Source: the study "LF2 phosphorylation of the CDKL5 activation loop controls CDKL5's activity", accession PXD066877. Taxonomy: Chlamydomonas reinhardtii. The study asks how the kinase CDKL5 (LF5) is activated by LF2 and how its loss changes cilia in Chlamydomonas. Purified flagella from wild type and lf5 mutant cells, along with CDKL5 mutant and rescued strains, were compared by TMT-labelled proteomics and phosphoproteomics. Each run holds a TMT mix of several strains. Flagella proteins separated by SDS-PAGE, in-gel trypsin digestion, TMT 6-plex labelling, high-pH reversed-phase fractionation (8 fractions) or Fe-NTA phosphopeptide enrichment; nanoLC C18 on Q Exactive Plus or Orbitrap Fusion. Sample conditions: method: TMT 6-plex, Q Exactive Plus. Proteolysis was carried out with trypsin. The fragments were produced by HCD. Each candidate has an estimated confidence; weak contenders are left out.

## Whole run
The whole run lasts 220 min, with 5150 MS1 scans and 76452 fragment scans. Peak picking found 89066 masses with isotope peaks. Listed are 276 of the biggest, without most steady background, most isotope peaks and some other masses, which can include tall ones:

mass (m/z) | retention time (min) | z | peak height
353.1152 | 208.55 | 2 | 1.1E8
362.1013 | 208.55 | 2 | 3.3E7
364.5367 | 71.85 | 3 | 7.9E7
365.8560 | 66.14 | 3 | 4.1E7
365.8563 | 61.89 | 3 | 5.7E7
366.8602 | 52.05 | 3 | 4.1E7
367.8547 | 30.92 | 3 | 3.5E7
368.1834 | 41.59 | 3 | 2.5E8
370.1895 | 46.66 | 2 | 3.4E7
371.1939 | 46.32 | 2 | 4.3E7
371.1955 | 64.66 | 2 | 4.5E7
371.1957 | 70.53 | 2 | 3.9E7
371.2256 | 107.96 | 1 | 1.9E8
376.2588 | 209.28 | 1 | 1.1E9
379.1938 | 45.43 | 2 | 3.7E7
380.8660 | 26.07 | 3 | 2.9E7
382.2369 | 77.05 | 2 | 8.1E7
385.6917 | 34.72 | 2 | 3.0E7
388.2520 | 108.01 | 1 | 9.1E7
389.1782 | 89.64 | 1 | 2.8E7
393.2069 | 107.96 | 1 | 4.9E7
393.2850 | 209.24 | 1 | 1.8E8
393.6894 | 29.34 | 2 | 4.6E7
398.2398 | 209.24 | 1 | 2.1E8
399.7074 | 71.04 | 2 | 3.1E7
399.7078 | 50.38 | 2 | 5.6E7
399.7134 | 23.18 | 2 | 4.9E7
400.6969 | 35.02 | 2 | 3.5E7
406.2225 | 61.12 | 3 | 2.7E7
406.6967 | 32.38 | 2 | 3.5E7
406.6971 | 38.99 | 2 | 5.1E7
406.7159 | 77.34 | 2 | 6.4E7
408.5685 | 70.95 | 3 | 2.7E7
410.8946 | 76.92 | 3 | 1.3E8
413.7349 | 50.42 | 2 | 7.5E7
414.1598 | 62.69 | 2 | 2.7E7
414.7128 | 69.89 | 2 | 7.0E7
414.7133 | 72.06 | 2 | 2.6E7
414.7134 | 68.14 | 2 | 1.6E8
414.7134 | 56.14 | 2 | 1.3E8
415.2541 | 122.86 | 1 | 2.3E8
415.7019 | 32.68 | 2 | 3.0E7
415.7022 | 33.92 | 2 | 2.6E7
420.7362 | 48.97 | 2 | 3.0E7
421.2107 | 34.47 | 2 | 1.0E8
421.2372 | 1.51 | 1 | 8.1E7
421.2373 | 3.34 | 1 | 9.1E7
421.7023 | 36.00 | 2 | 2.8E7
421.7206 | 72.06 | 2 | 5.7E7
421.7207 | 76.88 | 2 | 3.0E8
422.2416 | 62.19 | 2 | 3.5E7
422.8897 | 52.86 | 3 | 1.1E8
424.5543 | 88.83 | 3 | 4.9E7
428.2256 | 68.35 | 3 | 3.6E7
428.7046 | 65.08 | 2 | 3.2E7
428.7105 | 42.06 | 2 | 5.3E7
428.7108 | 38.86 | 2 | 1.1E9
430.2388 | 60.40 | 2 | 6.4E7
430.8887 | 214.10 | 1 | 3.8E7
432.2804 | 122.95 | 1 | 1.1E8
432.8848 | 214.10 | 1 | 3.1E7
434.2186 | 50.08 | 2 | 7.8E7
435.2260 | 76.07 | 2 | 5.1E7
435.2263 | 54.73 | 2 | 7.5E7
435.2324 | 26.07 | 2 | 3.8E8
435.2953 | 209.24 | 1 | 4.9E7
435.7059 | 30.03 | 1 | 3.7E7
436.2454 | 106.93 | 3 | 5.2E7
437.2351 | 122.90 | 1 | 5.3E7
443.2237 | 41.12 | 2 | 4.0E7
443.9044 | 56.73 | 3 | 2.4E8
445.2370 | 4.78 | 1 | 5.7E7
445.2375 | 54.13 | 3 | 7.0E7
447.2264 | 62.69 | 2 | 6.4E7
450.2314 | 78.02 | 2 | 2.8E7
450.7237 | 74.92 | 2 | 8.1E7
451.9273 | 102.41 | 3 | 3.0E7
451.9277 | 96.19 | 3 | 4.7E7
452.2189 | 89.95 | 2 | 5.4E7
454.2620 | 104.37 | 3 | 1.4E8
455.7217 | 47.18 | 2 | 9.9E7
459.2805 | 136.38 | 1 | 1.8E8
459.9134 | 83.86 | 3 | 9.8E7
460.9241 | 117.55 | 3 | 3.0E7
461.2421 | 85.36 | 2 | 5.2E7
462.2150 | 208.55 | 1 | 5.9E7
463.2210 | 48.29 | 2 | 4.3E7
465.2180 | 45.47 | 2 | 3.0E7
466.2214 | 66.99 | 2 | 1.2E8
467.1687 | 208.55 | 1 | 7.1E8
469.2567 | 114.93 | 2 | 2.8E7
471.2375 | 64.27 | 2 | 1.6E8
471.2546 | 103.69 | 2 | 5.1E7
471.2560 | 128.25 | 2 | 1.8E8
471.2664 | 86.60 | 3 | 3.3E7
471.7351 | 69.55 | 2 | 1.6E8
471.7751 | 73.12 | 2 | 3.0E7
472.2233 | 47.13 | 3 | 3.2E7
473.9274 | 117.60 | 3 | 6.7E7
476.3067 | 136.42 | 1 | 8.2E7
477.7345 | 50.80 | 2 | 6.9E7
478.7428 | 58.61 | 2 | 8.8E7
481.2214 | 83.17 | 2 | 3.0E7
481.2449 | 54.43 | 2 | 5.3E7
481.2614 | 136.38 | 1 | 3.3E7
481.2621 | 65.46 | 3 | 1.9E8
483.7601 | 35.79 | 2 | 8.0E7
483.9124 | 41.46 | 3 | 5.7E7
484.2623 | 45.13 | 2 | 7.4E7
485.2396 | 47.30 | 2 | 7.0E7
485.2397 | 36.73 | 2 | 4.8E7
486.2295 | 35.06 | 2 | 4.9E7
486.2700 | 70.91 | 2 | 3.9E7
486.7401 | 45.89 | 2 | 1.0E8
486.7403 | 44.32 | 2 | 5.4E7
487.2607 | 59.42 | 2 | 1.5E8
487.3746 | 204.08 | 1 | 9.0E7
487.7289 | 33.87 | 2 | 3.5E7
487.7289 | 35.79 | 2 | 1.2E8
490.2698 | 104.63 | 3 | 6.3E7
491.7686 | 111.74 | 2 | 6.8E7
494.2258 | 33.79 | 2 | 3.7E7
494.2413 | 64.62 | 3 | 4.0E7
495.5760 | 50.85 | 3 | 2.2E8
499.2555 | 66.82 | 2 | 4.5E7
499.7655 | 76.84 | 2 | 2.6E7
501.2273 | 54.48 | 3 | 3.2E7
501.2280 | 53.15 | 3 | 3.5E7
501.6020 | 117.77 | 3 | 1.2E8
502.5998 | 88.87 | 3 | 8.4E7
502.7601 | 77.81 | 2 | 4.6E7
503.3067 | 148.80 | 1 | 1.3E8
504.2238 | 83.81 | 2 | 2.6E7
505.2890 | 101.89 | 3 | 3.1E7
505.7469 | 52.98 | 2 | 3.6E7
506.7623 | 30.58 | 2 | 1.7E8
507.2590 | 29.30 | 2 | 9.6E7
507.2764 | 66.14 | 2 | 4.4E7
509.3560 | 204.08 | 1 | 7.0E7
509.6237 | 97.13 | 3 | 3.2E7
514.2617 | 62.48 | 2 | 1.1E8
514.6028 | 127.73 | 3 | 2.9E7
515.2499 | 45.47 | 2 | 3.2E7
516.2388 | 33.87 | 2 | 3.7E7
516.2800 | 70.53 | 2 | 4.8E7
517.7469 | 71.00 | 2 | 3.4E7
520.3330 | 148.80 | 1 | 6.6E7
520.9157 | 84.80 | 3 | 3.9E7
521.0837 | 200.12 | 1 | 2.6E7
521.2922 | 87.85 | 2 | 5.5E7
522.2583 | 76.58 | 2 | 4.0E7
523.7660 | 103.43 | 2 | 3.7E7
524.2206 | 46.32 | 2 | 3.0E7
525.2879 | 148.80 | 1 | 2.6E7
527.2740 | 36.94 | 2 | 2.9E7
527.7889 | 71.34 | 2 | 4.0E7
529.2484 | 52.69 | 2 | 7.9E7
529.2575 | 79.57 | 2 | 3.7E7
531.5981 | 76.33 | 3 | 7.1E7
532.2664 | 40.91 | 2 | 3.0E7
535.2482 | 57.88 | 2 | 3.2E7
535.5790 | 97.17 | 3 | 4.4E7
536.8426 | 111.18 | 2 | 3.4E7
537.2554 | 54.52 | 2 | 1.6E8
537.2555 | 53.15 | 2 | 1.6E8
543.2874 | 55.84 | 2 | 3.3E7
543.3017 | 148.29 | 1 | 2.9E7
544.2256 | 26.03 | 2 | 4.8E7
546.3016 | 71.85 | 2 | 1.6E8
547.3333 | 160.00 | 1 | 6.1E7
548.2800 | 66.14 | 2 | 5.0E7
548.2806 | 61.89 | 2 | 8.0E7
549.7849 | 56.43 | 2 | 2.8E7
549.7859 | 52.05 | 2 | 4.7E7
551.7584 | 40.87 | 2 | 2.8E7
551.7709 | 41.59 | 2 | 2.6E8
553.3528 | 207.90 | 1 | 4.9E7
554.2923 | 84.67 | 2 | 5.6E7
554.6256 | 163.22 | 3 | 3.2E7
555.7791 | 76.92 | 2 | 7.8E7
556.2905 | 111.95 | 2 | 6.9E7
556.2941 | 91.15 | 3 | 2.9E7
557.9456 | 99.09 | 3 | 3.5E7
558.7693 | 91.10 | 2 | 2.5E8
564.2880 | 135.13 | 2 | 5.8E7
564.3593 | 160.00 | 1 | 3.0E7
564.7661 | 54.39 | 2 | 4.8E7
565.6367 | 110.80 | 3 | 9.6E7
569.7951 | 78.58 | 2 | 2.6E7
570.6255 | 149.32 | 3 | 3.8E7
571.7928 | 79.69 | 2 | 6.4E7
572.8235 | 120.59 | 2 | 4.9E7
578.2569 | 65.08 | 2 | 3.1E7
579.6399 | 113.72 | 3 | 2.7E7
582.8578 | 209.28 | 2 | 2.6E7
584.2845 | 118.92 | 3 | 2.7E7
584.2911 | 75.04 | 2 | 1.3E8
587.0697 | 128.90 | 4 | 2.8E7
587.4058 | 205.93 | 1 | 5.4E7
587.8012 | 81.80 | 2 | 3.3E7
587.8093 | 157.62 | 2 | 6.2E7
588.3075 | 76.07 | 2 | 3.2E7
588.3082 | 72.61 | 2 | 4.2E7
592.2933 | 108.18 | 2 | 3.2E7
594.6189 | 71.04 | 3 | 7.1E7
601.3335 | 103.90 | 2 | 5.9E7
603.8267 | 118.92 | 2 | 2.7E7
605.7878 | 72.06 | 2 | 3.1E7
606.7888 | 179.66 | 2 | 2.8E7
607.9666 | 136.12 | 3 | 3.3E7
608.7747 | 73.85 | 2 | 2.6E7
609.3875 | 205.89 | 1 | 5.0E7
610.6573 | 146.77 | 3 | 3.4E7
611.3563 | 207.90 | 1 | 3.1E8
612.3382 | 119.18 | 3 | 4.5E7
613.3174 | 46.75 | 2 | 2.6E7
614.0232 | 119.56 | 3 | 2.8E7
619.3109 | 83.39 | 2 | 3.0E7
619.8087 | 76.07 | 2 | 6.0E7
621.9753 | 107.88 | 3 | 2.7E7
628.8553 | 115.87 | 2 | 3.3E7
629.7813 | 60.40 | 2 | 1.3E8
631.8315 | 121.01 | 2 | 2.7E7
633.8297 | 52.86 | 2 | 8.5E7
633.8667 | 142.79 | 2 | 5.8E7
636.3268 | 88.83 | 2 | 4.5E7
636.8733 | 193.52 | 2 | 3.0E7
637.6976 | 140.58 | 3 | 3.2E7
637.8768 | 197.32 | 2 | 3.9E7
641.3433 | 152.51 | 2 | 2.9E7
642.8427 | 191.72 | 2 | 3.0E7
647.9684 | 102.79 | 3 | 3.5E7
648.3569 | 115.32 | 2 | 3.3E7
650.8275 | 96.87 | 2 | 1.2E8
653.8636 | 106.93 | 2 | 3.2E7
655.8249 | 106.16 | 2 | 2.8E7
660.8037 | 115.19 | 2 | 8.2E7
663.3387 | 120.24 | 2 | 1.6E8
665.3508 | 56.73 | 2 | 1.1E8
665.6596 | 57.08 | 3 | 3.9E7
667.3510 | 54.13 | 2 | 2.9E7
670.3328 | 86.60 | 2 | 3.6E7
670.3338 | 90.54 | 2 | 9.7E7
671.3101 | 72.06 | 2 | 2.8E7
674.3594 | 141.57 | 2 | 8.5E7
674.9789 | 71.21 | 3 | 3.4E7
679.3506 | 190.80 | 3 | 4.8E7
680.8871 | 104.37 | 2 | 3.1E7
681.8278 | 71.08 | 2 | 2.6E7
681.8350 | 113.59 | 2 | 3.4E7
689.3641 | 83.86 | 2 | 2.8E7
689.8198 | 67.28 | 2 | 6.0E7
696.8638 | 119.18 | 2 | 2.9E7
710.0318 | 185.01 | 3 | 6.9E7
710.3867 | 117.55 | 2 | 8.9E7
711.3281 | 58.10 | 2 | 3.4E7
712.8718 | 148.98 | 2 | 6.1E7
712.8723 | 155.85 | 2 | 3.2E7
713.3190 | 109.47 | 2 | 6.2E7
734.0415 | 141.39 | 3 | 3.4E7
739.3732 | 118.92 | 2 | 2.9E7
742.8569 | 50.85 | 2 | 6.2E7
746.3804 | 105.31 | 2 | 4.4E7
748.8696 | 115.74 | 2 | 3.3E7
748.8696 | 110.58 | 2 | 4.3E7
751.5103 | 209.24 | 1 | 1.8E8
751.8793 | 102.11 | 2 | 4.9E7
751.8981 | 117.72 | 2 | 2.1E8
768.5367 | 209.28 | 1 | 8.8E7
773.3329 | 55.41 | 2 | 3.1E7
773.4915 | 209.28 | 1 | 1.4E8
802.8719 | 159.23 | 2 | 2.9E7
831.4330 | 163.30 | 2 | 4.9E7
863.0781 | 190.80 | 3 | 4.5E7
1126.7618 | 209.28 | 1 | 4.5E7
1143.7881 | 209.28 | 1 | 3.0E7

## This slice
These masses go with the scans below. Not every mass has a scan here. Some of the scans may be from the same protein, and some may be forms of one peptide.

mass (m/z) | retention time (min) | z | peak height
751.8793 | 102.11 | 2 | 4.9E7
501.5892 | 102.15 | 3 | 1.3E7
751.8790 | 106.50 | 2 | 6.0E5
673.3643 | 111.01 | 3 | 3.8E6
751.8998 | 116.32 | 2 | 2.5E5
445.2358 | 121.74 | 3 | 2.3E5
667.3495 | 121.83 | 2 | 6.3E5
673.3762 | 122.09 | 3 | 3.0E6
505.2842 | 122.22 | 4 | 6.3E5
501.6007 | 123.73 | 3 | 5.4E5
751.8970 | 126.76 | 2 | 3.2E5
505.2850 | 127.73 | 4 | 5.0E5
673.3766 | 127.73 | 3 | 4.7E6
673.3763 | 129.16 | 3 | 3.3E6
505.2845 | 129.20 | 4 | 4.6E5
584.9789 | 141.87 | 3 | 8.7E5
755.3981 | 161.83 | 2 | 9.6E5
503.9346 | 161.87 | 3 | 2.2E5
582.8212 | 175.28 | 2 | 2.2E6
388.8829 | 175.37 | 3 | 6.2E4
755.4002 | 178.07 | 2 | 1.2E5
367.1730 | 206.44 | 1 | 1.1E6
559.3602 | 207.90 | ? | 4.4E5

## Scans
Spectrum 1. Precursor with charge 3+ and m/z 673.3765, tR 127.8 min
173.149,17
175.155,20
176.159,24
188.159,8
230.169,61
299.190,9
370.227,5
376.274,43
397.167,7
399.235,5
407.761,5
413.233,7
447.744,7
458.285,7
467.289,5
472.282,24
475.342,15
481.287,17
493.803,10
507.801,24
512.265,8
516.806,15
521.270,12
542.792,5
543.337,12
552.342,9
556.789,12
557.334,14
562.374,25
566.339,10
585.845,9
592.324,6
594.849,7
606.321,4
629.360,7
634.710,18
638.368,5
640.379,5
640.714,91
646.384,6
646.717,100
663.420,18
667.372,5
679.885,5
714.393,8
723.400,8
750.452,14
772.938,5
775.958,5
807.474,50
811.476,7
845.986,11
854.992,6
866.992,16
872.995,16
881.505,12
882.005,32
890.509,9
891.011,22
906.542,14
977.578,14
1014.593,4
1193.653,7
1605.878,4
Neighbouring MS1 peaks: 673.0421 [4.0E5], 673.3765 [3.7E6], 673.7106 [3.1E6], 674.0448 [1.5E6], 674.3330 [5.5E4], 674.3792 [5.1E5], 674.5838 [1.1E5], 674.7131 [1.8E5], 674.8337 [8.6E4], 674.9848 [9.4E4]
Candidate: (+229.16)-S(+79.97)AK(+229.16)SEAVGSTSVK(+229.16) (very high)
Peak annotations:
- y1, 376.27
- y2, 475.34
- y3, 562.37
- y4, 663.42
- y5, 750.45
- y6, 807.47
- y7, 906.54
- y8, 977.58
- y10, 1193.65
- y11(2+), 775.96
- y12(2+), 811.48
- b1, 397.17
- b3(2+), 413.23
- b5(2+), 521.27
- b6(2+), 556.79
- b7(2+), 606.32
- b2-98, 370.23
- b4-98(2+), 407.76
- b4-18(2+), 447.74
- b5-98(2+), 472.28
- b5-18(2+), 512.27
- b6-98, 1014.59
- b6-98(2+), 507.80
- b7-98(2+), 557.33
- b8-98(2+), 585.85
- b9-98(2+), 629.36
- b10-98(2+), 679.89
- b11-98(2+), 723.40
- b12-98(2+), 772.94
- prec-98(3+), 640.71
- prec-18(3+), 667.37
- cleaved tag, 230.17

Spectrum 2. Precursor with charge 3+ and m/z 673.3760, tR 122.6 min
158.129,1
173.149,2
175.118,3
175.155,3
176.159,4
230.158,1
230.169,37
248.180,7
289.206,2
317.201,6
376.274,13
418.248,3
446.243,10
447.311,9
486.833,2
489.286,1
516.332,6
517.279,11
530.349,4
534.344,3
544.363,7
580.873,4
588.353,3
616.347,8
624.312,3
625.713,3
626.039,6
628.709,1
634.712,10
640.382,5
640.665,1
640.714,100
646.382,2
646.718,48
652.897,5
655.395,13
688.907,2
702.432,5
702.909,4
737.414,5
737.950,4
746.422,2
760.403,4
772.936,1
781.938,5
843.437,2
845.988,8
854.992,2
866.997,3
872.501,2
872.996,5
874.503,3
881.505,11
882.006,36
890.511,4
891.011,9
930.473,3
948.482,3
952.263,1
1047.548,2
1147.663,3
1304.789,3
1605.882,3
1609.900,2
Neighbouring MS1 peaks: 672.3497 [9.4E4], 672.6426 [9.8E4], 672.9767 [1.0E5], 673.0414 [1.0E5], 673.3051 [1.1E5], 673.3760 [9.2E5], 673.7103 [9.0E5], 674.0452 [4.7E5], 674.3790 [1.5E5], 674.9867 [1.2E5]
Candidate: (+229.16)-SEAVGSTSVK(+229.16)S(+79.97)AK(+229.16) (very high)
Peak annotations:
- y1, 376.27
- y2, 447.31
- b1, 317.20
- b2, 446.24
- b3, 517.28
- b4, 616.35
- b6, 760.40
- b8, 948.48
- b9, 1047.55
- b10(2+), 702.91
- y3-98, 516.33
- y5-98(2+), 486.83
- y6-98(2+), 530.35
- y7-98(2+), 580.87
- y9-98, 1304.79
- y9-98(2+), 652.90
- y10-98(2+), 702.43
- y11-98(2+), 737.95
- b7-18, 843.44
- b8-18, 930.47
- b11-98(2+), 737.41
- b12-98(2+), 772.94
- a1, 289.21
- a2, 418.25
- a3, 489.29
- a4, 588.35
- prec-98(3+), 640.71
- SVK(+229.16) internal, 544.36
- cleaved tag, 230.17

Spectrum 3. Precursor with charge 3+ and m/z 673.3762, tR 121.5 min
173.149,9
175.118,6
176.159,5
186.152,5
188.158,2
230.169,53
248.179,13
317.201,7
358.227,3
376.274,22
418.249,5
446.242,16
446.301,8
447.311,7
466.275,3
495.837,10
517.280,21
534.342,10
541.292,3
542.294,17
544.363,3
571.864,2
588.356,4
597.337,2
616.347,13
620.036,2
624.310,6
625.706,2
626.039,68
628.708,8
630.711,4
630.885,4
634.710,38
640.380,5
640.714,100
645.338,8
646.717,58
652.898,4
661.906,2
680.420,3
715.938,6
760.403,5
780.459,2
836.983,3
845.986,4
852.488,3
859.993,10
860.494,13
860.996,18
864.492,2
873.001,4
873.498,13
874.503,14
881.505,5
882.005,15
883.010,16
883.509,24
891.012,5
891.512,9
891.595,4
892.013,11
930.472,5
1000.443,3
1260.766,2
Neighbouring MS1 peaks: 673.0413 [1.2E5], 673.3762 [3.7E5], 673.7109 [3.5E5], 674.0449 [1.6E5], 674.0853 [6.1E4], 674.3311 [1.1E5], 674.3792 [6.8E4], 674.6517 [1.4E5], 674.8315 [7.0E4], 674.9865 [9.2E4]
Same precursor as scan 2. A modification may sit on another residue here, which would move the fragments between the two sites. Shared peaks include scan 2's b1, b2, b3, b4, b6, y1 and y2.
Candidate: (+229.16)-SEAVGSTS(+79.97)VK(+229.16)SAK(+229.16) (low); (+229.16)-SEAVGST(+79.97)SVK(+229.16)SAK(+229.16) (low); (+229.16)-SEAVGS(+79.97)TSVK(+229.16)SAK(+229.16) (very low)
The peaks do not settle the modification site.
Peak annotations (best match):
- y1, 376.27
- y2, 447.31
- y3, 534.34
- y4, 891.60
- y4(2+), 446.30
- y5(2+), 495.84
- b1, 317.20
- b2, 446.24
- b3, 517.28
- b4, 616.35
- b6, 760.40
- y9-98(2+), 652.90
- b8-98, 930.47
- a2, 418.25
- a4, 588.36
- prec-98(3+), 640.71
- VK(+229.16)S internal, 544.36
- cleaved tag, 230.17

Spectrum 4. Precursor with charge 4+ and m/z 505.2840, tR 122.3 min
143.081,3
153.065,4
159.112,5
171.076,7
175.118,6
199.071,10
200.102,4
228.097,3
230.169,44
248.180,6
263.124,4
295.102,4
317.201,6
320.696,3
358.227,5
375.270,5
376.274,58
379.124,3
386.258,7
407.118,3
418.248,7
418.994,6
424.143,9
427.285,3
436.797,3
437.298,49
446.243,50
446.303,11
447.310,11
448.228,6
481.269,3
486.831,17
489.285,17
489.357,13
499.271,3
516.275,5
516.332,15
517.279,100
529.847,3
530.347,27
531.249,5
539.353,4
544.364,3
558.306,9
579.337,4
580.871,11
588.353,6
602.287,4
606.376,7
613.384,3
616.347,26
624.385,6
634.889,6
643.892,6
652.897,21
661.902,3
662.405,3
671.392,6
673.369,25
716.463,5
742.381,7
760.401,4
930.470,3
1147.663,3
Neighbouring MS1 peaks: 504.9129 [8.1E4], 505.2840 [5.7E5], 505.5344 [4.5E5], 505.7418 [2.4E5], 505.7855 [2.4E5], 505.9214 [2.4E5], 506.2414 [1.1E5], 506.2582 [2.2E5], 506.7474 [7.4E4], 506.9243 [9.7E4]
Same neutral mass as scan 2, in a different charge state and at about the same time. Shared peaks include that scan's b1, b2, b3, b4, b6, y1 and y2.
Candidate: (+229.16)-SEAVGSTSVK(+229.16)S(+79.97)AK(+229.16) (very high)
Peak annotations:
- y1, 376.27
- y2, 447.31
- y6(2+), 579.34
- b1, 317.20
- b2, 446.24
- b3, 517.28
- b4, 616.35
- b5, 673.37
- b6, 760.40
- y3-98, 516.33
- y4-98(2+), 437.30
- y5-98(2+), 486.83
- y6-98(2+), 530.35
- y7-98(2+), 580.87
- y8-98(2+), 624.39
- y9-98(2+), 652.90
- b3-18, 499.27
- b8-18, 930.47
- a2, 418.25
- a3, 489.29
- a4, 588.35
- SVK(+229.16) internal, 544.36
- cleaved tag, 230.17

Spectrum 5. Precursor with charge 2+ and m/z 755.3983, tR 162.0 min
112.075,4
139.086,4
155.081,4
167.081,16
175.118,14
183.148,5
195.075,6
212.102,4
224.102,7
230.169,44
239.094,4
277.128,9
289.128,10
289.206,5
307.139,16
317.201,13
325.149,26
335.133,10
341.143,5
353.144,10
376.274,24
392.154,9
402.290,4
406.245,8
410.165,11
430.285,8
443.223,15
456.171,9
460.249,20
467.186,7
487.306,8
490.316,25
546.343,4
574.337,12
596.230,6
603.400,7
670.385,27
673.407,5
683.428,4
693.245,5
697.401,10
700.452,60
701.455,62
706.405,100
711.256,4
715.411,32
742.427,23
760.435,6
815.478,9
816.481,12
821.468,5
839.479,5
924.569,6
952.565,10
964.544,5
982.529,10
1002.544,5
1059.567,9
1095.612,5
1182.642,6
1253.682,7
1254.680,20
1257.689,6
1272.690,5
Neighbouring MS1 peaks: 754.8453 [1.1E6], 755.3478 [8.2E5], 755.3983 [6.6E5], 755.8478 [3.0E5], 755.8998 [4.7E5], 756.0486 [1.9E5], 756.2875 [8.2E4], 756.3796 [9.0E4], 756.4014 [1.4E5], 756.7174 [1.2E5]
Candidate: (+229.16)-SLGSVS(+79.97)PLPSTR (very high)
Peak annotations:
- y1, 175.12
- y4, 460.25
- y6, 670.39
- b1, 317.20
- b2, 430.29
- b3, 487.31
- b4, 574.34
- b5, 673.41
- y4-17, 443.22
- y10-98, 982.53
- y11-98, 1095.61
- b6-98, 742.43
- b7-98, 839.48
- b8-98, 952.57
- a1, 289.21
- a2, 402.29
- a4, 546.34
- prec-98(2+), 706.41
- cleaved tag, 230.17

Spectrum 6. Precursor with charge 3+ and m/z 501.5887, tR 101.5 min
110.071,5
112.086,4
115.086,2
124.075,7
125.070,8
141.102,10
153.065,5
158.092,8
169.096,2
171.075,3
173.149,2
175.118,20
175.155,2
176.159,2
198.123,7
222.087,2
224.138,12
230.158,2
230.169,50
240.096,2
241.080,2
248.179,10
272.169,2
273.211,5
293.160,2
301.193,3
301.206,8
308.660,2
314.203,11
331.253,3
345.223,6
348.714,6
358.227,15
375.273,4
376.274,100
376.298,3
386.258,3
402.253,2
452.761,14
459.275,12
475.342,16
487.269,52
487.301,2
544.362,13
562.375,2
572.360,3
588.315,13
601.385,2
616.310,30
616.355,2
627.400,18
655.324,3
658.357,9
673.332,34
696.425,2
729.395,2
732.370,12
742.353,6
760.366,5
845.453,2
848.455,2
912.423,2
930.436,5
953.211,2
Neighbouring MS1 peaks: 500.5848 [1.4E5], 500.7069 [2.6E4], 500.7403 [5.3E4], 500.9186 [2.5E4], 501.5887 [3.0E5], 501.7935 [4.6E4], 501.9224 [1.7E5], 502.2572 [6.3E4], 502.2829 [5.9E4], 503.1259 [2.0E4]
Candidate: (+229.16)-AGEEGSTS(+79.97)VK(+229.16) (low); (+229.16)-AGEEGST(+79.97)SVK(+229.16) (very low); (+229.16)-AGEEGS(+79.97)TSVK(+229.16) (very low)
The peaks do not settle the modification site.
Peak annotations (best match):
- y1, 376.27
- y2, 475.34
- b1, 301.21
- b2, 358.23
- b3, 487.27
- b4, 616.31
- b5, 673.33
- b6, 760.37
- y3-98, 544.36
- b5-18, 655.32
- b6-18, 742.35
- b8-98, 930.44
- a1, 273.21
- a3, 459.28
- a4, 588.32
- a6, 732.37
- cleaved tag, 230.17

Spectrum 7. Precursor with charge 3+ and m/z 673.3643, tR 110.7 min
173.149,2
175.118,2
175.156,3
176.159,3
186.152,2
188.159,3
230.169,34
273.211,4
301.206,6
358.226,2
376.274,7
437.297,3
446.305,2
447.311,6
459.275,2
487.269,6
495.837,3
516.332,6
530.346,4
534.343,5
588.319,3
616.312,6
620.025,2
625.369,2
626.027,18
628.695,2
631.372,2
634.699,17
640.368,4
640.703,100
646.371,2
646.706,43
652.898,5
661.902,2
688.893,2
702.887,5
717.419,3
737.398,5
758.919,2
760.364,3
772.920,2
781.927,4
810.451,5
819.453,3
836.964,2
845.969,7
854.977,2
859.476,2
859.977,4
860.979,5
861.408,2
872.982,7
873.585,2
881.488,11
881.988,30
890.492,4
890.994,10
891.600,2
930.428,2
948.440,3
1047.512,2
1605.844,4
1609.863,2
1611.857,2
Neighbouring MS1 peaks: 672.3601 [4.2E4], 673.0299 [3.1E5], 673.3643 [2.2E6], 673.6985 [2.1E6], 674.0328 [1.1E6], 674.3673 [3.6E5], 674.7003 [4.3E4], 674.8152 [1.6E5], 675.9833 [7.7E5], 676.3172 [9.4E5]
Candidate: (+229.16)-AGEEGSTSVK(+229.16)S(+79.97)AK(+229.16) (low); (+229.16)-AGEEGSTS(+79.97)VK(+229.16)SAK(+229.16) (low)
The peaks do not settle the modification site.
Peak annotations (best match):
- y1, 376.27
- y2, 447.31
- b1, 301.21
- b2, 358.23
- b3, 487.27
- b4, 616.31
- b6, 760.36
- b7, 861.41
- b8, 948.44
- b9, 1047.51
- b10(2+), 702.89
- y3-98, 516.33
- y4-98, 873.59
- y4-98(2+), 437.30
- y6-98(2+), 530.35
- y9-98(2+), 652.90
- y10-98(2+), 717.42
- y12-98(2+), 810.45
- b8-18, 930.43
- b11-98(2+), 737.40
- b12-98(2+), 772.92
- a1, 273.21
- a3, 459.28
- a4, 588.32
- prec-98(3+), 640.70
- cleaved tag, 230.17

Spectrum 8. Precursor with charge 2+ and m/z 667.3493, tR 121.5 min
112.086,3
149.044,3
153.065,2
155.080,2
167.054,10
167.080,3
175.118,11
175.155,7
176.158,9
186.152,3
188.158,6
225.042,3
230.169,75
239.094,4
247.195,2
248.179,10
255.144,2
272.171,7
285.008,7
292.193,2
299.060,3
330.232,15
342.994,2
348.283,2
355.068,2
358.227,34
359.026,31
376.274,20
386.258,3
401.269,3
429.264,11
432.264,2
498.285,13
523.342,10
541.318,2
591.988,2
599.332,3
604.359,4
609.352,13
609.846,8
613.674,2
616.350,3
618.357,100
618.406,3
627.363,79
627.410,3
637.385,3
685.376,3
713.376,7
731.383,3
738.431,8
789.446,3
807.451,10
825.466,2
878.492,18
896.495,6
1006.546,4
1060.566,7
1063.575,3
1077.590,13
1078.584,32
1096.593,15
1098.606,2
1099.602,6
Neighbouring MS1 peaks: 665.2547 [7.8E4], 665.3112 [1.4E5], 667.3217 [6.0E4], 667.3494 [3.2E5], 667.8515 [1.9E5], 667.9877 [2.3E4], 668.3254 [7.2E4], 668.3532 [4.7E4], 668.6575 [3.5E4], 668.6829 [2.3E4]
Candidate: (+229.16)-QAS(+79.97)TNFK(+229.16) (very high)
Peak annotations:
- y1, 376.27
- y2, 523.34
- y3, 637.39
- y4, 738.43
- b1, 358.23
- b2, 429.26
- y5-98, 807.45
- y6-98, 878.49
- b3-98, 498.29
- b4-98, 599.33
- b5-98, 713.38
- a1, 330.23
- a2, 401.27
- prec-98(2+), 618.36
- cleaved tag, 230.17

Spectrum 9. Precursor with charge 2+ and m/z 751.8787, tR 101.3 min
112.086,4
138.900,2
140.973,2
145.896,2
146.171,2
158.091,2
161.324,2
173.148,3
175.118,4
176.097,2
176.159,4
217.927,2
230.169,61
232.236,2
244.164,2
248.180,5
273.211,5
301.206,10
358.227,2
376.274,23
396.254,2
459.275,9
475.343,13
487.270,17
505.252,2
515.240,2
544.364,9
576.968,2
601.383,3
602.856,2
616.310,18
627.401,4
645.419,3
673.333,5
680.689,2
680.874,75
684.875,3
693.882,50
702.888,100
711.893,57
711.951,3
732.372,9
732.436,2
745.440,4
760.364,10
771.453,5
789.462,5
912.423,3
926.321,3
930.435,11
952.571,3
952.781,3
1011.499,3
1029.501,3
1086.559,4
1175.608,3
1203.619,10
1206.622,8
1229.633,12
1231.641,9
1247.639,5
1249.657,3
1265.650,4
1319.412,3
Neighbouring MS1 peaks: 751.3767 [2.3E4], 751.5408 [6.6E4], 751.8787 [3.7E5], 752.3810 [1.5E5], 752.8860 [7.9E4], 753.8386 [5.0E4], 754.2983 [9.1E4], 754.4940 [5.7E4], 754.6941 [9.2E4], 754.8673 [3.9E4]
Candidate: (+229.16)-AGEEGSTS(+79.97)VK(+229.16) (high); (+229.16)-AGEEGST(+79.97)SVK(+229.16) (very low)
The peaks do not settle the modification site.
Peak annotations (best match):
- y1, 376.27
- y2, 475.34
- b1, 301.21
- b2, 358.23
- b3, 487.27
- b4, 616.31
- b5, 673.33
- b6, 760.36
- y3-98, 544.36
- y5-98, 732.44
- y6-98, 789.46
- b8-98, 930.44
- b9-98, 1029.50
- a1, 273.21
- a3, 459.28
- a6, 732.37
- prec-98(2+), 702.89
- cleaved tag, 230.17

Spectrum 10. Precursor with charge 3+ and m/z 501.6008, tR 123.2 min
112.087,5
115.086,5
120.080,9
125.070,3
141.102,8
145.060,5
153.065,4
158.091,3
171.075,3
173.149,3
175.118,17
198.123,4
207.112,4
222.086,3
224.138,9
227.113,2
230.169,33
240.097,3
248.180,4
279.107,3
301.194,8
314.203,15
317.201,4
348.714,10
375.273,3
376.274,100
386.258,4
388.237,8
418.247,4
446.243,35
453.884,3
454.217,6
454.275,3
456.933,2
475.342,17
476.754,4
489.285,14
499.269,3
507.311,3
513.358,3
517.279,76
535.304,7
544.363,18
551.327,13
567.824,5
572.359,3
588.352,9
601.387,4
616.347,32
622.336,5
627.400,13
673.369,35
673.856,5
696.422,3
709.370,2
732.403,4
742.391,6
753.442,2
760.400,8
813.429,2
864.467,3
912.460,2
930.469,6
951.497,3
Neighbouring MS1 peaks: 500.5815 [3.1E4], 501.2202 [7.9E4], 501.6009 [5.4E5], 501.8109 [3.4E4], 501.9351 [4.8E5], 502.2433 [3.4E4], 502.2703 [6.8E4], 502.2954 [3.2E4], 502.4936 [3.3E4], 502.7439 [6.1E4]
Compared with scan 2, the neutral mass is about 515.33 Da lighter. Shared peaks include scan 2's b1, b2, b3, b4, b6 and y1.
Candidate: (+229.16)-SEAVGSTS(+79.97)VK(+229.16) (high)
Peak annotations:
- y1, 376.27
- y2, 475.34
- b1, 317.20
- b2, 446.24
- b3, 517.28
- b4, 616.35
- b5, 673.37
- b6, 760.40
- y3-98, 544.36
- b3-18, 499.27
- b6-18, 742.39
- b8-98, 930.47
- a2, 418.25
- a3, 489.29
- a4, 588.35
- a6, 732.40
- GS internal, 145.06
- cleaved tag, 230.17

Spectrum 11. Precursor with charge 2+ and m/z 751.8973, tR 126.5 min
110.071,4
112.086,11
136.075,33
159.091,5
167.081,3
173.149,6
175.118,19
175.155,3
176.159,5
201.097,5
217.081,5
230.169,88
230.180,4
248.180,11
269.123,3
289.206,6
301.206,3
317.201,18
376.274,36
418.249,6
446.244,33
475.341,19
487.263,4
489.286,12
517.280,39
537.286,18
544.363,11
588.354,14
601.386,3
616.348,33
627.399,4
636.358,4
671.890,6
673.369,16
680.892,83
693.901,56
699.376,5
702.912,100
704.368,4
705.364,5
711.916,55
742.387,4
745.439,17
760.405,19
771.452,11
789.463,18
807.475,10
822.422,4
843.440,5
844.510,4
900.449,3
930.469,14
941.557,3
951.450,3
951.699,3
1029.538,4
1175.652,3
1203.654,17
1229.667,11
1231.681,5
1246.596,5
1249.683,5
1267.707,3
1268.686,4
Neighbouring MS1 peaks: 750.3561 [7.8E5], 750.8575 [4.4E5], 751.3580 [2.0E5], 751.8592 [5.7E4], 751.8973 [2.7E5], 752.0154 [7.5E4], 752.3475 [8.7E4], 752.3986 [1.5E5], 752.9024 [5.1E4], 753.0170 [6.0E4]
Same neutral mass as scan 10, at another charge, but 3 min later. Shared peaks include scan 10's b1, b2, b3, b4, b5, b6, y1 and y2.
Candidate: (+229.16)-SEAVGSTS(+79.97)VK(+229.16) (high); (+229.16)-SEAVGST(+79.97)SVK(+229.16) (very low)
The peaks do not settle the modification site.
Peak annotations (best match):
- y1, 376.27
- y2, 475.34
- b1, 317.20
- b2, 446.24
- b3, 517.28
- b4, 616.35
- b5, 673.37
- b6, 760.41
- y3-98, 544.36
- y6-98, 789.46
- b6-18, 742.39
- b7-18, 843.44
- b8-98, 930.47
- b9-98, 1029.54
- a1, 289.21
- a2, 418.25
- a3, 489.29
- a4, 588.35
- prec-98(2+), 702.91
- cleaved tag, 230.17

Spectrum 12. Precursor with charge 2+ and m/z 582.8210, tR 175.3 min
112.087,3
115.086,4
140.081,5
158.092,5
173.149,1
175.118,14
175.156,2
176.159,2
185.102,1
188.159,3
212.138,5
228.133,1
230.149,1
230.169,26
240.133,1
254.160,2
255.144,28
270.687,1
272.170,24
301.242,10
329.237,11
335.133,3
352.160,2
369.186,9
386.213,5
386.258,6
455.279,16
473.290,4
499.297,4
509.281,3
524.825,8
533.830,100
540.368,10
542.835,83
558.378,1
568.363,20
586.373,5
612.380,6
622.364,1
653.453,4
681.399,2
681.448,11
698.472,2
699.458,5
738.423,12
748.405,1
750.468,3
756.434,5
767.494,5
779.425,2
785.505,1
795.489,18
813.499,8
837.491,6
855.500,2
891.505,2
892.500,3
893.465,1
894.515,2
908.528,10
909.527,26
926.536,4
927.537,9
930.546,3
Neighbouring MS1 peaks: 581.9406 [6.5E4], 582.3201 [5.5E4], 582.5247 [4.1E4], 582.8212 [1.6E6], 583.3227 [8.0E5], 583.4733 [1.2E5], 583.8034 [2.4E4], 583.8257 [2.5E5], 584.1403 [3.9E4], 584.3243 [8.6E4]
Candidate: (+229.16)-VGS(+79.97)ILNPR (very high)
Peak annotations:
- y1, 175.12
- y2, 272.17
- y3, 386.21
- y4, 499.30
- y5, 612.38
- b1, 329.24
- b2, 386.26
- b5, 779.43
- b6, 893.47
- y1-17, 158.09
- y2-18, 254.16
- y2-17, 255.14
- y3-17, 369.19
- y6-98, 681.40
- y7-98, 738.42
- b3-98, 455.28
- b4-98, 568.36
- b5-98, 681.45
- b6-98, 795.49
- a1, 301.24
- prec-98(2+), 533.83
- LN internal, 228.13
- immonium R-17, 112.09
- cleaved tag, 230.17

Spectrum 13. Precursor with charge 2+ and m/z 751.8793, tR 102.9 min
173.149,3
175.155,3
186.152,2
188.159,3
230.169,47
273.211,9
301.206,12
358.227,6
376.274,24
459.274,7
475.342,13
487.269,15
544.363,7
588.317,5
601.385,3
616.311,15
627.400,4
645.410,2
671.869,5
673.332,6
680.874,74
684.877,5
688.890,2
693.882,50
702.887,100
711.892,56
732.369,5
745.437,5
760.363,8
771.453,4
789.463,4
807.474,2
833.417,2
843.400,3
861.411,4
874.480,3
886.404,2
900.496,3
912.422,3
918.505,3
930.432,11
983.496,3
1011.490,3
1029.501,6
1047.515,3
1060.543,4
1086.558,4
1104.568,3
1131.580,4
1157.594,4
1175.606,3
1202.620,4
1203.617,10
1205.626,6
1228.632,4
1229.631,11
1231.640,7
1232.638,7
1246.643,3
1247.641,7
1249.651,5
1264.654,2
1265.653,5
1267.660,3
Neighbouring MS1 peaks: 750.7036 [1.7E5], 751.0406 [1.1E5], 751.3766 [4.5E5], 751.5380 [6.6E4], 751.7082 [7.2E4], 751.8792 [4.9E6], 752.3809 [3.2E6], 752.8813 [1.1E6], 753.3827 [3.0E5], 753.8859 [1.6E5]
The same precursor as scan 9, but 2 min later. Recurring here: that scan's b1, b2, b3, b4, b5, b6, y1 and y2.
Candidate: (+229.16)-AGEEGSTS(+79.97)VK(+229.16) (very high)
Peak annotations:
- y1, 376.27
- y2, 475.34
- b1, 301.21
- b2, 358.23
- b3, 487.27
- b4, 616.31
- b5, 673.33
- b6, 760.36
- b7, 861.41
- y3-98, 544.36
- y4-98, 645.41
- y6-98, 789.46
- y7-98, 918.51
- y9-98, 1104.57
- b7-18, 843.40
- b8-98, 930.43
- b9-98, 1029.50
- a1, 273.21
- a3, 459.27
- a4, 588.32
- a6, 732.37
- a7, 833.42
- prec-98(2+), 702.89
- cleaved tag, 230.17

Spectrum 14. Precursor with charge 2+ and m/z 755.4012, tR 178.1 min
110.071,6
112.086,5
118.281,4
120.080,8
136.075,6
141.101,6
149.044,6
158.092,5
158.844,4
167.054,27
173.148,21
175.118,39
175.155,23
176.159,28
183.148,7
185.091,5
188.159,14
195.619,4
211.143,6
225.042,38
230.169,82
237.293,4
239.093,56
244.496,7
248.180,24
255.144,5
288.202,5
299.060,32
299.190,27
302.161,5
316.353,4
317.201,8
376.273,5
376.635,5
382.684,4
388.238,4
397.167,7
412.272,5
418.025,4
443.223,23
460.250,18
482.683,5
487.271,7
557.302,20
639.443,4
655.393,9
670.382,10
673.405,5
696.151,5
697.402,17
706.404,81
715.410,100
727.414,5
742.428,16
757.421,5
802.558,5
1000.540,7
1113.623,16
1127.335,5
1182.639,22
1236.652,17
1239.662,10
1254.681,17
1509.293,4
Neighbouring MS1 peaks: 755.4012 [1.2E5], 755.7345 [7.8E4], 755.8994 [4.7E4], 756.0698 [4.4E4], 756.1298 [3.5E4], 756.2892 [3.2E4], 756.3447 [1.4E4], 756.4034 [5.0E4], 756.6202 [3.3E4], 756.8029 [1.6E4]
The same precursor as scan 5, but 16 min later. A modification may sit on another residue here, which would move the fragments between the two sites. Shared peaks include that scan's y1, y4 and y6.
Candidate: (+229.16)-S(+79.97)LGSVSPLPSTR (very high)
Peak annotations:
- y1, 175.12
- y4, 460.25
- y6, 670.38
- y7, 757.42
- y10, 1000.54
- y11, 1113.62
- b1, 397.17
- y1-17, 158.09
- y4-17, 443.22
- b2-98, 412.27
- b5-98, 655.39
- b6-98, 742.43
- prec-98(2+), 706.40
- immonium R-17, 112.09
- cleaved tag, 230.17

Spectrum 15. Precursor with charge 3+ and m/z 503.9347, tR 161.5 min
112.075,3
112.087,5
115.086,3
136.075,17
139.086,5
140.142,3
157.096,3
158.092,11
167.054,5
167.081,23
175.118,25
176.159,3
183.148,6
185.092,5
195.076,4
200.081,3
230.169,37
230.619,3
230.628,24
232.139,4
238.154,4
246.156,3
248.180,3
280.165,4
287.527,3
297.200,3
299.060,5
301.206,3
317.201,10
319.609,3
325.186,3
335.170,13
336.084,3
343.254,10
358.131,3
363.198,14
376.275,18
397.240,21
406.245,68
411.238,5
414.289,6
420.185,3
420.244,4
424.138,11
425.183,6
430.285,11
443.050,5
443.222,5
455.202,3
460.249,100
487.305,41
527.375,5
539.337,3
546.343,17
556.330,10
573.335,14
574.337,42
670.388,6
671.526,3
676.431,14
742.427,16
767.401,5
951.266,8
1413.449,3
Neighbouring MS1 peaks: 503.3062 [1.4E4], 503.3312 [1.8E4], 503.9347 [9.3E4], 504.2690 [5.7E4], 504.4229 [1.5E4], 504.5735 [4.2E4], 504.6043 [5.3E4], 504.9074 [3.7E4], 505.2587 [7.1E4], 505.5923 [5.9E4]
The same neutral mass as scan 5, at another charge and at about the same time. The peaks in common include scan 5's b1, b2, b3, b4, y1, y4 and y6.
Candidate: (+229.16)-SLGSVS(+79.97)PLPSTR (very high)
Peak annotations:
- y1, 175.12
- y3, 363.20
- y4, 460.25
- y4(2+), 230.63
- y5, 573.34
- y6, 670.39
- b1, 317.20
- b2, 430.29
- b3, 487.31
- b4, 574.34
- y1-17, 158.09
- y4-17, 443.22
- b4-18, 556.33
- b6-98, 742.43
- a4, 546.34
- PS-28 internal, 157.10
- PS-18 internal, 167.08
- PS internal, 185.09
- immonium R-17, 112.09
- cleaved tag, 230.17

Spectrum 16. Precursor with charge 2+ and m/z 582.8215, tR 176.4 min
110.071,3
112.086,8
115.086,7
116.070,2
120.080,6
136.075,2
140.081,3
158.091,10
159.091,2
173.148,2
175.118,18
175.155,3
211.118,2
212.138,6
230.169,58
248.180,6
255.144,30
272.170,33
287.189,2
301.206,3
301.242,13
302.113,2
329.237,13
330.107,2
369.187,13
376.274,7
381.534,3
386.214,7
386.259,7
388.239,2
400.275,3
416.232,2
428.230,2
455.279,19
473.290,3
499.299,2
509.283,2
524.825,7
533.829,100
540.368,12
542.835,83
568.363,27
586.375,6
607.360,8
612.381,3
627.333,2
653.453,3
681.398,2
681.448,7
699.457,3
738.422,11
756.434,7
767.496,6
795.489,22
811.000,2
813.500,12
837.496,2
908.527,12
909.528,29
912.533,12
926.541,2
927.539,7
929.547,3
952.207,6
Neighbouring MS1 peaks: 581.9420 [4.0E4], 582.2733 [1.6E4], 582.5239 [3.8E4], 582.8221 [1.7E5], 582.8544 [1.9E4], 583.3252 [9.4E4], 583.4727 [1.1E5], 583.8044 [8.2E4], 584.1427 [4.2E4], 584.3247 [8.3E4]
The same precursor as scan 12. Recurring here: that scan's b1, b2, y1, y2, y3, y4 and y5.
Candidate: (+229.16)-VGS(+79.97)ILNPR (very high)
Peak annotations:
- y1, 175.12
- y2, 272.17
- y3, 386.21
- y4, 499.30
- y5, 612.38
- b1, 329.24
- b2, 386.26
- y1-17, 158.09
- y2-17, 255.14
- y3-17, 369.19
- y6-98, 681.40
- y7-98, 738.42
- b3-98, 455.28
- b4-98, 568.36
- b5-98, 681.45
- b6-98, 795.49
- a1, 301.24
- prec-98(2+), 533.83
- immonium R-17, 112.09
- cleaved tag, 230.17

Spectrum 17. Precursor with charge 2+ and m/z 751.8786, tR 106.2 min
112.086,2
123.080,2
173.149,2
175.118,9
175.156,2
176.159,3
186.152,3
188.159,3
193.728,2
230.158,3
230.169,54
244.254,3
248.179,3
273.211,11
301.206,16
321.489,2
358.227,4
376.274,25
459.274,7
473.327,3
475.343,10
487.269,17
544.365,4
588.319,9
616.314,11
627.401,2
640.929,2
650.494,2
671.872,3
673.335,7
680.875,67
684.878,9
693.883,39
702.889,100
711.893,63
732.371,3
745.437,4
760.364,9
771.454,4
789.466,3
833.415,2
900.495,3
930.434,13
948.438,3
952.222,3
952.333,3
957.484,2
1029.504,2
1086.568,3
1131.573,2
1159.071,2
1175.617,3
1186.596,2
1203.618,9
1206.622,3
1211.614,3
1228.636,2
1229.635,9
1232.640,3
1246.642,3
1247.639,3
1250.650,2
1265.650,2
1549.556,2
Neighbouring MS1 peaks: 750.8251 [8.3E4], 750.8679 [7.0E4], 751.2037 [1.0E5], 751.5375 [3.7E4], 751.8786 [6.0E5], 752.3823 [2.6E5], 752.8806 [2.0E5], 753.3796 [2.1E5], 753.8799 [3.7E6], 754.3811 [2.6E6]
The same precursor as scan 9, but 5 min later. Shared peaks include that scan's b1, b2, b3, b4, b5, b6, y1 and y2.
Candidate: (+229.16)-AGEEGSTS(+79.97)VK(+229.16) (high); (+229.16)-AGEEGST(+79.97)SVK(+229.16) (very low)
The peaks do not settle the modification site.
Peak annotations (best match):
- y1, 376.27
- y2, 475.34
- b1, 301.21
- b2, 358.23
- b3, 487.27
- b4, 616.31
- b5, 673.34
- b6, 760.36
- y3-98, 544.37
- y6-98, 789.47
- b8-98, 930.43
- b9-98, 1029.50
- a1, 273.21
- a3, 459.27
- a4, 588.32
- a6, 732.37
- prec-98(2+), 702.89
- cleaved tag, 230.17

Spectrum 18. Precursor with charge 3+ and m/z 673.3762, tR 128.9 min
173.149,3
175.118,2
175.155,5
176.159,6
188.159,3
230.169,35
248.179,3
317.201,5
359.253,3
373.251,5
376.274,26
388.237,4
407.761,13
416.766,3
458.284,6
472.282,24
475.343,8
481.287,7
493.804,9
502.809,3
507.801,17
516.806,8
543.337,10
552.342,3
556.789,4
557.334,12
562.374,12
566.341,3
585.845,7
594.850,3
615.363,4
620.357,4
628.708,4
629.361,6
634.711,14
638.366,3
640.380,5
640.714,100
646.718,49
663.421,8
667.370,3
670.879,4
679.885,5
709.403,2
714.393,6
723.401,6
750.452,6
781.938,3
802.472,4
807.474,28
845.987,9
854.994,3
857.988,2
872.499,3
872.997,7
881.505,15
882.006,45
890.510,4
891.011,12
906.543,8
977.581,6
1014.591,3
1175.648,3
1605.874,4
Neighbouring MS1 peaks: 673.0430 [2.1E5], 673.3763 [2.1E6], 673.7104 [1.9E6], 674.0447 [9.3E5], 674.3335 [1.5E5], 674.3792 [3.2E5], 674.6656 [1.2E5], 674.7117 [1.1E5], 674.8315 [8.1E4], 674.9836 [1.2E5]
The same precursor as scan 1. A modification may sit on another residue here, which would move the fragments between the two sites. The peaks in common include that scan's y1, y2, y3, y4, y5, y6, y7 and y8.
Candidate: (+229.16)-SAK(+229.16)S(+79.97)EAVGSTSVK(+229.16) (very high)
Peak annotations:
- y1, 376.27
- y2, 475.34
- y3, 562.37
- y4, 663.42
- y5, 750.45
- y6, 807.47
- y7, 906.54
- y8, 977.58
- b1, 317.20
- b2, 388.24
- b3(2+), 373.25
- b6(2+), 556.79
- y10-98, 1175.65
- y12-98(2+), 802.47
- b4-98(2+), 407.76
- b5-98(2+), 472.28
- b6-98, 1014.59
- b6-98(2+), 507.80
- b7-98(2+), 557.33
- b8-98(2+), 585.85
- b9-98(2+), 629.36
- b10-98(2+), 679.89
- b11-98(2+), 723.40
- prec-98(3+), 640.71
- prec-18(3+), 667.37
- cleaved tag, 230.17

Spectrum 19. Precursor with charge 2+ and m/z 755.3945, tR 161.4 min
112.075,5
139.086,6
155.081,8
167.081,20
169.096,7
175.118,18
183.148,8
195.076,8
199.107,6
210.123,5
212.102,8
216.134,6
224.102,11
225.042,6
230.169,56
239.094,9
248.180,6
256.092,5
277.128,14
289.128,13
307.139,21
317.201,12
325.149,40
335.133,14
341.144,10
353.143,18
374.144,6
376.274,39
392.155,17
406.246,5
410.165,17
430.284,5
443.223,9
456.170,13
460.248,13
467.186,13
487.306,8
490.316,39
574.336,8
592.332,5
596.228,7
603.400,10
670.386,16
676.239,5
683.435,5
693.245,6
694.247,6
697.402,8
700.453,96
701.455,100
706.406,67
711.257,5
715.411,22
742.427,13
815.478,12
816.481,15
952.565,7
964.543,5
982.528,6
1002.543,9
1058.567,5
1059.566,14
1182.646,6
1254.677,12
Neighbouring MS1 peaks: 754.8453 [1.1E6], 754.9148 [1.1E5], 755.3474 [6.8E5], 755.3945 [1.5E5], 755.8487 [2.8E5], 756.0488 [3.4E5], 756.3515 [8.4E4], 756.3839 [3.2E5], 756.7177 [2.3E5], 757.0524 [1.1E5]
Same precursor as scan 5. Recurring here: that scan's b1, b2, b3, b4, y1, y4 and y6.
Candidate: (+229.16)-SLGSVS(+79.97)PLPSTR (very high)
Peak annotations:
- y1, 175.12
- y4, 460.25
- y6, 670.39
- b1, 317.20
- b2, 430.28
- b3, 487.31
- b4, 574.34
- y4-17, 443.22
- y10-98, 982.53
- b6-98, 742.43
- b8-98, 952.57
- prec-98(2+), 706.41
- cleaved tag, 230.17

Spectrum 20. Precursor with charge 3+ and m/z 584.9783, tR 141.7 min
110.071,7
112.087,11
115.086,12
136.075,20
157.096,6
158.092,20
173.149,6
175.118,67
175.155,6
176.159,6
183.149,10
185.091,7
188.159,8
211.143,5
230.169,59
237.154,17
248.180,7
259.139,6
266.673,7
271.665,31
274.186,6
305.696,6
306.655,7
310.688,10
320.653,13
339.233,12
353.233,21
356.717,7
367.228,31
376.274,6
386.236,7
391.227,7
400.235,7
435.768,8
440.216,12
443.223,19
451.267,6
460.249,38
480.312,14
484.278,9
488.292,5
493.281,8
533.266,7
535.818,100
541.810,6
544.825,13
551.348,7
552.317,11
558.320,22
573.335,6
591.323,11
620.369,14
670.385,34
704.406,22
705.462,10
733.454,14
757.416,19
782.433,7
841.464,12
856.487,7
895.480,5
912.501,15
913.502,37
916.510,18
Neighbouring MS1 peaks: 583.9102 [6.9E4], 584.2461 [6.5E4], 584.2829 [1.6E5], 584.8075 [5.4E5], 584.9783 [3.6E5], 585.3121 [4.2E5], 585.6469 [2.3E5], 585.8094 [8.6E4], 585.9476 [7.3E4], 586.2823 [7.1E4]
Against scan 14, this peptide measures about 243.13 Da heavier. Recurring here: that scan's y1, y4, y6 and y7.
Candidate: (+229.16)-SRS(+79.97)LGSVSPLPSTR (high); (+229.16)-S(+79.97)RSLGSVSPLPSTR (very low)
The peaks do not settle the modification site.
Peak annotations (best match):
- y1, 175.12
- y4, 460.25
- y5, 573.34
- y6, 670.39
- y7, 757.42
- y8, 856.49
- b2(2+), 237.15
- b3(2+), 320.65
- y1-17, 158.09
- y2-17, 259.14
- y4-17, 443.22
- b3-98(2+), 271.67
- b5-98(2+), 356.72
- b6-98(2+), 400.24
- b6-18(2+), 440.22
- b8-98(2+), 493.28
- b8-18(2+), 533.27
- b9-98(2+), 541.81
- prec-98(3+), 552.32
- immonium R-17, 112.09
- cleaved tag, 230.17

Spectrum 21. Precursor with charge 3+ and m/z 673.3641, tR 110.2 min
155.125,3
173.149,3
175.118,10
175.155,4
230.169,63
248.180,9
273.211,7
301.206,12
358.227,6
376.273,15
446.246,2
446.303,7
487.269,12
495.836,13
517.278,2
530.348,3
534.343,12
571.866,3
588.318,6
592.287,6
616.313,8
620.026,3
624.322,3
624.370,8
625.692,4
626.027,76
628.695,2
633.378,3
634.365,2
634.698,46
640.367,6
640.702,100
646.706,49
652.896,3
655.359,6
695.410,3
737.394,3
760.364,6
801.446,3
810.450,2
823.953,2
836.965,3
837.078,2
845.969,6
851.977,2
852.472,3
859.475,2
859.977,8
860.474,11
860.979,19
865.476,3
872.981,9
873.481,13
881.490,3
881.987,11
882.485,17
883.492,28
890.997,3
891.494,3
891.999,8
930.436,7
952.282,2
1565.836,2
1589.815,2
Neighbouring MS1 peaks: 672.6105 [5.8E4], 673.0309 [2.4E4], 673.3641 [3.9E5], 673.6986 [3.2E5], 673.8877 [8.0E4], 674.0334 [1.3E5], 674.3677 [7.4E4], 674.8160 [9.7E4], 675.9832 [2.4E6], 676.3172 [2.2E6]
Relative to scan 13, this peptide measures about 515.33 Da heavier. Shared peaks include scan 13's b1, b2, b3, b4, b6 and y1.
Candidate: (+229.16)-AGEEGSTS(+79.97)VK(+229.16)SAK(+229.16) (high)
Peak annotations:
- y1, 376.27
- y3, 534.34
- y4(2+), 446.30
- y5(2+), 495.84
- b1, 301.21
- b2, 358.23
- b3, 487.27
- b4, 616.31
- b6, 760.36
- y6-98(2+), 530.35
- y9-98(2+), 652.90
- y12-98(2+), 810.45
- b8-98, 930.44
- b11-98(2+), 737.39
- a1, 273.21
- a4, 588.32
- prec-98(3+), 640.70
- cleaved tag, 230.17

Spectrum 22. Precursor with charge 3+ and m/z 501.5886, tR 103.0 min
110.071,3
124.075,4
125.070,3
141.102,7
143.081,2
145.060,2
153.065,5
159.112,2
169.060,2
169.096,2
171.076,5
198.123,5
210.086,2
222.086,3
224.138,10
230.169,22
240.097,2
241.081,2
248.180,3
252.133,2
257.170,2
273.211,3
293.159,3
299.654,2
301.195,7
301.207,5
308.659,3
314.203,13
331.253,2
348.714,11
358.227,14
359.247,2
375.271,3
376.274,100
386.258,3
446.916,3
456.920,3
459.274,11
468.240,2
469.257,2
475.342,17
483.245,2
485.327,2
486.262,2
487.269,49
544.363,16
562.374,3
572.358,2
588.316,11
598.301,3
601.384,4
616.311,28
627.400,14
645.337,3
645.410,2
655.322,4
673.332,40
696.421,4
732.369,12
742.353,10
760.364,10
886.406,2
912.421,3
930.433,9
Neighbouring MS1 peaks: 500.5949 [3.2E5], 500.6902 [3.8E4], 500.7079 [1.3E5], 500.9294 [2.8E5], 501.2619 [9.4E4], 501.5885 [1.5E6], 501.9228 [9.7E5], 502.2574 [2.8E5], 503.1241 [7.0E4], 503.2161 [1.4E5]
Same neutral mass as scan 13, at another charge and at about the same time. Recurring here: scan 13's b1, b2, b3, b4, b5, b6, y1 and y2.
Candidate: (+229.16)-AGEEGSTS(+79.97)VK(+229.16) (low); (+229.16)-AGEEGST(+79.97)SVK(+229.16) (very low)
The peaks do not settle the modification site.
Peak annotations (best match):
- y1, 376.27
- y2, 475.34
- b1, 301.21
- b2, 358.23
- b3, 487.27
- b4, 616.31
- b5, 673.33
- b6, 760.36
- y1-17, 359.25
- y3-98, 544.36
- y4-98, 645.41
- b3-18, 469.26
- b4-18, 598.30
- b5-18, 655.32
- b6-18, 742.35
- b8-98, 930.43
- a1, 273.21
- a3, 459.27
- a4, 588.32
- a5, 645.34
- a6, 732.37
- GS internal, 145.06
- cleaved tag, 230.17

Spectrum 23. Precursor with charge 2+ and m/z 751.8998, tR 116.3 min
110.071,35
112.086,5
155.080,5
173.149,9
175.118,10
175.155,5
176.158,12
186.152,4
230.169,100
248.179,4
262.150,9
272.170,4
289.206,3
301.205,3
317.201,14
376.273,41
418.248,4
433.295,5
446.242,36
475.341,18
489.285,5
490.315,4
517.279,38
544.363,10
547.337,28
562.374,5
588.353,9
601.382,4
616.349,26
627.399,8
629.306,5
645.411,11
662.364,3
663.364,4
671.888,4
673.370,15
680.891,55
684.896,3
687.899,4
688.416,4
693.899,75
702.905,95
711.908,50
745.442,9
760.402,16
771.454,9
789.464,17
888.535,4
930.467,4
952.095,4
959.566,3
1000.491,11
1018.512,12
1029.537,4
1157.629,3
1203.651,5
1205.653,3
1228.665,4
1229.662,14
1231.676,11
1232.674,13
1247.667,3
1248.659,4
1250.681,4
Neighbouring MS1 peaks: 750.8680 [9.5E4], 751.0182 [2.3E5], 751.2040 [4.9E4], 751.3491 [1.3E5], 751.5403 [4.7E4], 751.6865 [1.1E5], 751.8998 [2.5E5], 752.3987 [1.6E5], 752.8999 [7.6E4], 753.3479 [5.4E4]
Same neutral mass as scan 10, in a different charge state, but 7 min earlier. A modification may sit on another residue here, which would move the fragments between the two sites. Shared peaks include scan 10's b1, b2, b3, b4, b5, b6, y1 and y2.
Candidate: (+229.16)-SEAVGST(+79.97)SVK(+229.16) (high); (+229.16)-SEAVGSTS(+79.97)VK(+229.16) (very low)
The peaks do not settle the modification site.
Peak annotations (best match):
- y1, 376.27
- y2, 475.34
- y3, 562.37
- b1, 317.20
- b2, 446.24
- b3, 517.28
- b4, 616.35
- b5, 673.37
- b6, 760.40
- y3-18, 544.36
- y4-98, 645.41
- y6-98, 789.46
- y7-98, 888.54
- y8-98, 959.57
- b8-98, 930.47
- b9-98, 1029.54
- a1, 289.21
- a2, 418.25
- a3, 489.29
- a4, 588.35
- prec-98(2+), 702.91
- cleaved tag, 230.17

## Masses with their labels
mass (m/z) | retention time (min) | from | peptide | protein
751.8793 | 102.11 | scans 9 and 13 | (+229.16)-AGEEGSTS(+79.97)VK(+229.16) | Uncharacterized protein (A0A2K3DB52)
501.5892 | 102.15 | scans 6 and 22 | (+229.16)-AGEEGSTS(+79.97)VK(+229.16) (site uncertain) | Uncharacterized protein (A0A2K3DB52)
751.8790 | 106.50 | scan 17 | (+229.16)-AGEEGSTS(+79.97)VK(+229.16) (site uncertain) | Uncharacterized protein (A0A2K3DB52)
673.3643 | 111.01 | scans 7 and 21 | (+229.16)-AGEEGSTS(+79.97)VK(+229.16)SAK(+229.16) | Uncharacterized protein (A0A2K3DB52)
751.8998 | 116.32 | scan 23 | (+229.16)-SEAVGST(+79.97)SVK(+229.16) (site uncertain) | Uncharacterized protein (A0A2K3DB52)
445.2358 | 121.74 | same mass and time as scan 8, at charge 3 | (+229.16)-QAS(+79.97)TNFK(+229.16) | TmcB/TmcC TPR repeats domain-containing protein (A0A2K3E4X2)
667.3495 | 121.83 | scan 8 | (+229.16)-QAS(+79.97)TNFK(+229.16) | TmcB/TmcC TPR repeats domain-containing protein (A0A2K3E4X2)
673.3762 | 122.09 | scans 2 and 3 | (+229.16)-SEAVGSTSVK(+229.16)S(+79.97)AK(+229.16) | Uncharacterized protein (A0A2K3DB52)
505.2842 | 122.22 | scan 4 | (+229.16)-SEAVGSTSVK(+229.16)S(+79.97)AK(+229.16) | Uncharacterized protein (A0A2K3DB52)
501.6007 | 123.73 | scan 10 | (+229.16)-SEAVGSTS(+79.97)VK(+229.16) | Uncharacterized protein (A0A2K3DB52)
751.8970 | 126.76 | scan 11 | (+229.16)-SEAVGSTS(+79.97)VK(+229.16) (site uncertain) | Uncharacterized protein (A0A2K3DB52)
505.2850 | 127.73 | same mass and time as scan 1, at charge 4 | (+229.16)-S(+79.97)AK(+229.16)SEAVGSTSVK(+229.16) | Uncharacterized protein (A0A2K3DB52)
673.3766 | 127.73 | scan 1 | (+229.16)-S(+79.97)AK(+229.16)SEAVGSTSVK(+229.16) | Uncharacterized protein (A0A2K3DB52)
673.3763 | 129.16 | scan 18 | (+229.16)-SAK(+229.16)S(+79.97)EAVGSTSVK(+229.16) | Uncharacterized protein (A0A2K3DB52)
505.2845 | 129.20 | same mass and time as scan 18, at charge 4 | (+229.16)-SAK(+229.16)S(+79.97)EAVGSTSVK(+229.16) | Uncharacterized protein (A0A2K3DB52)
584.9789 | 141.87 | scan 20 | (+229.16)-SRS(+79.97)LGSVSPLPSTR (site uncertain) | TmcB/TmcC TPR repeats domain-containing protein (A0A2K3E4X2)
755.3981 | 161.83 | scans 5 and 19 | (+229.16)-SLGSVS(+79.97)PLPSTR | TmcB/TmcC TPR repeats domain-containing protein (A0A2K3E4X2)
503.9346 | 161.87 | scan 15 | (+229.16)-SLGSVS(+79.97)PLPSTR | TmcB/TmcC TPR repeats domain-containing protein (A0A2K3E4X2)
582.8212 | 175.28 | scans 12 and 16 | (+229.16)-VGS(+79.97)ILNPR | TmcB/TmcC TPR repeats domain-containing protein (A0A2K3E4X2)
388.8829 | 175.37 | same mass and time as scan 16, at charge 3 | (+229.16)-VGS(+79.97)ILNPR | TmcB/TmcC TPR repeats domain-containing protein (A0A2K3E4X2)
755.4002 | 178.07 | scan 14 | (+229.16)-S(+79.97)LGSVSPLPSTR | TmcB/TmcC TPR repeats domain-containing protein (A0A2K3E4X2)
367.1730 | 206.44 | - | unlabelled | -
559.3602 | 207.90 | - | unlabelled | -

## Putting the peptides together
- Scans 1, 2, 3, 4, 6, 7, 9, 10, 11, 13, 17, 18, 21, 22 and 23: 5 peptides of Uncharacterized protein (CHLRE_10g450450v5, A0A2K3DB52). These scans cover residues 200-225 of its 524 residues.
- Scans 5, 8, 12, 14, 15, 16, 19 and 20: 4 peptides of TmcB/TmcC TPR repeats domain-containing protein (CHLRE_01g003950v5, A0A2K3E4X2). These scans cover residues 2110-2131 and 2496-2502 of its 2513 residues.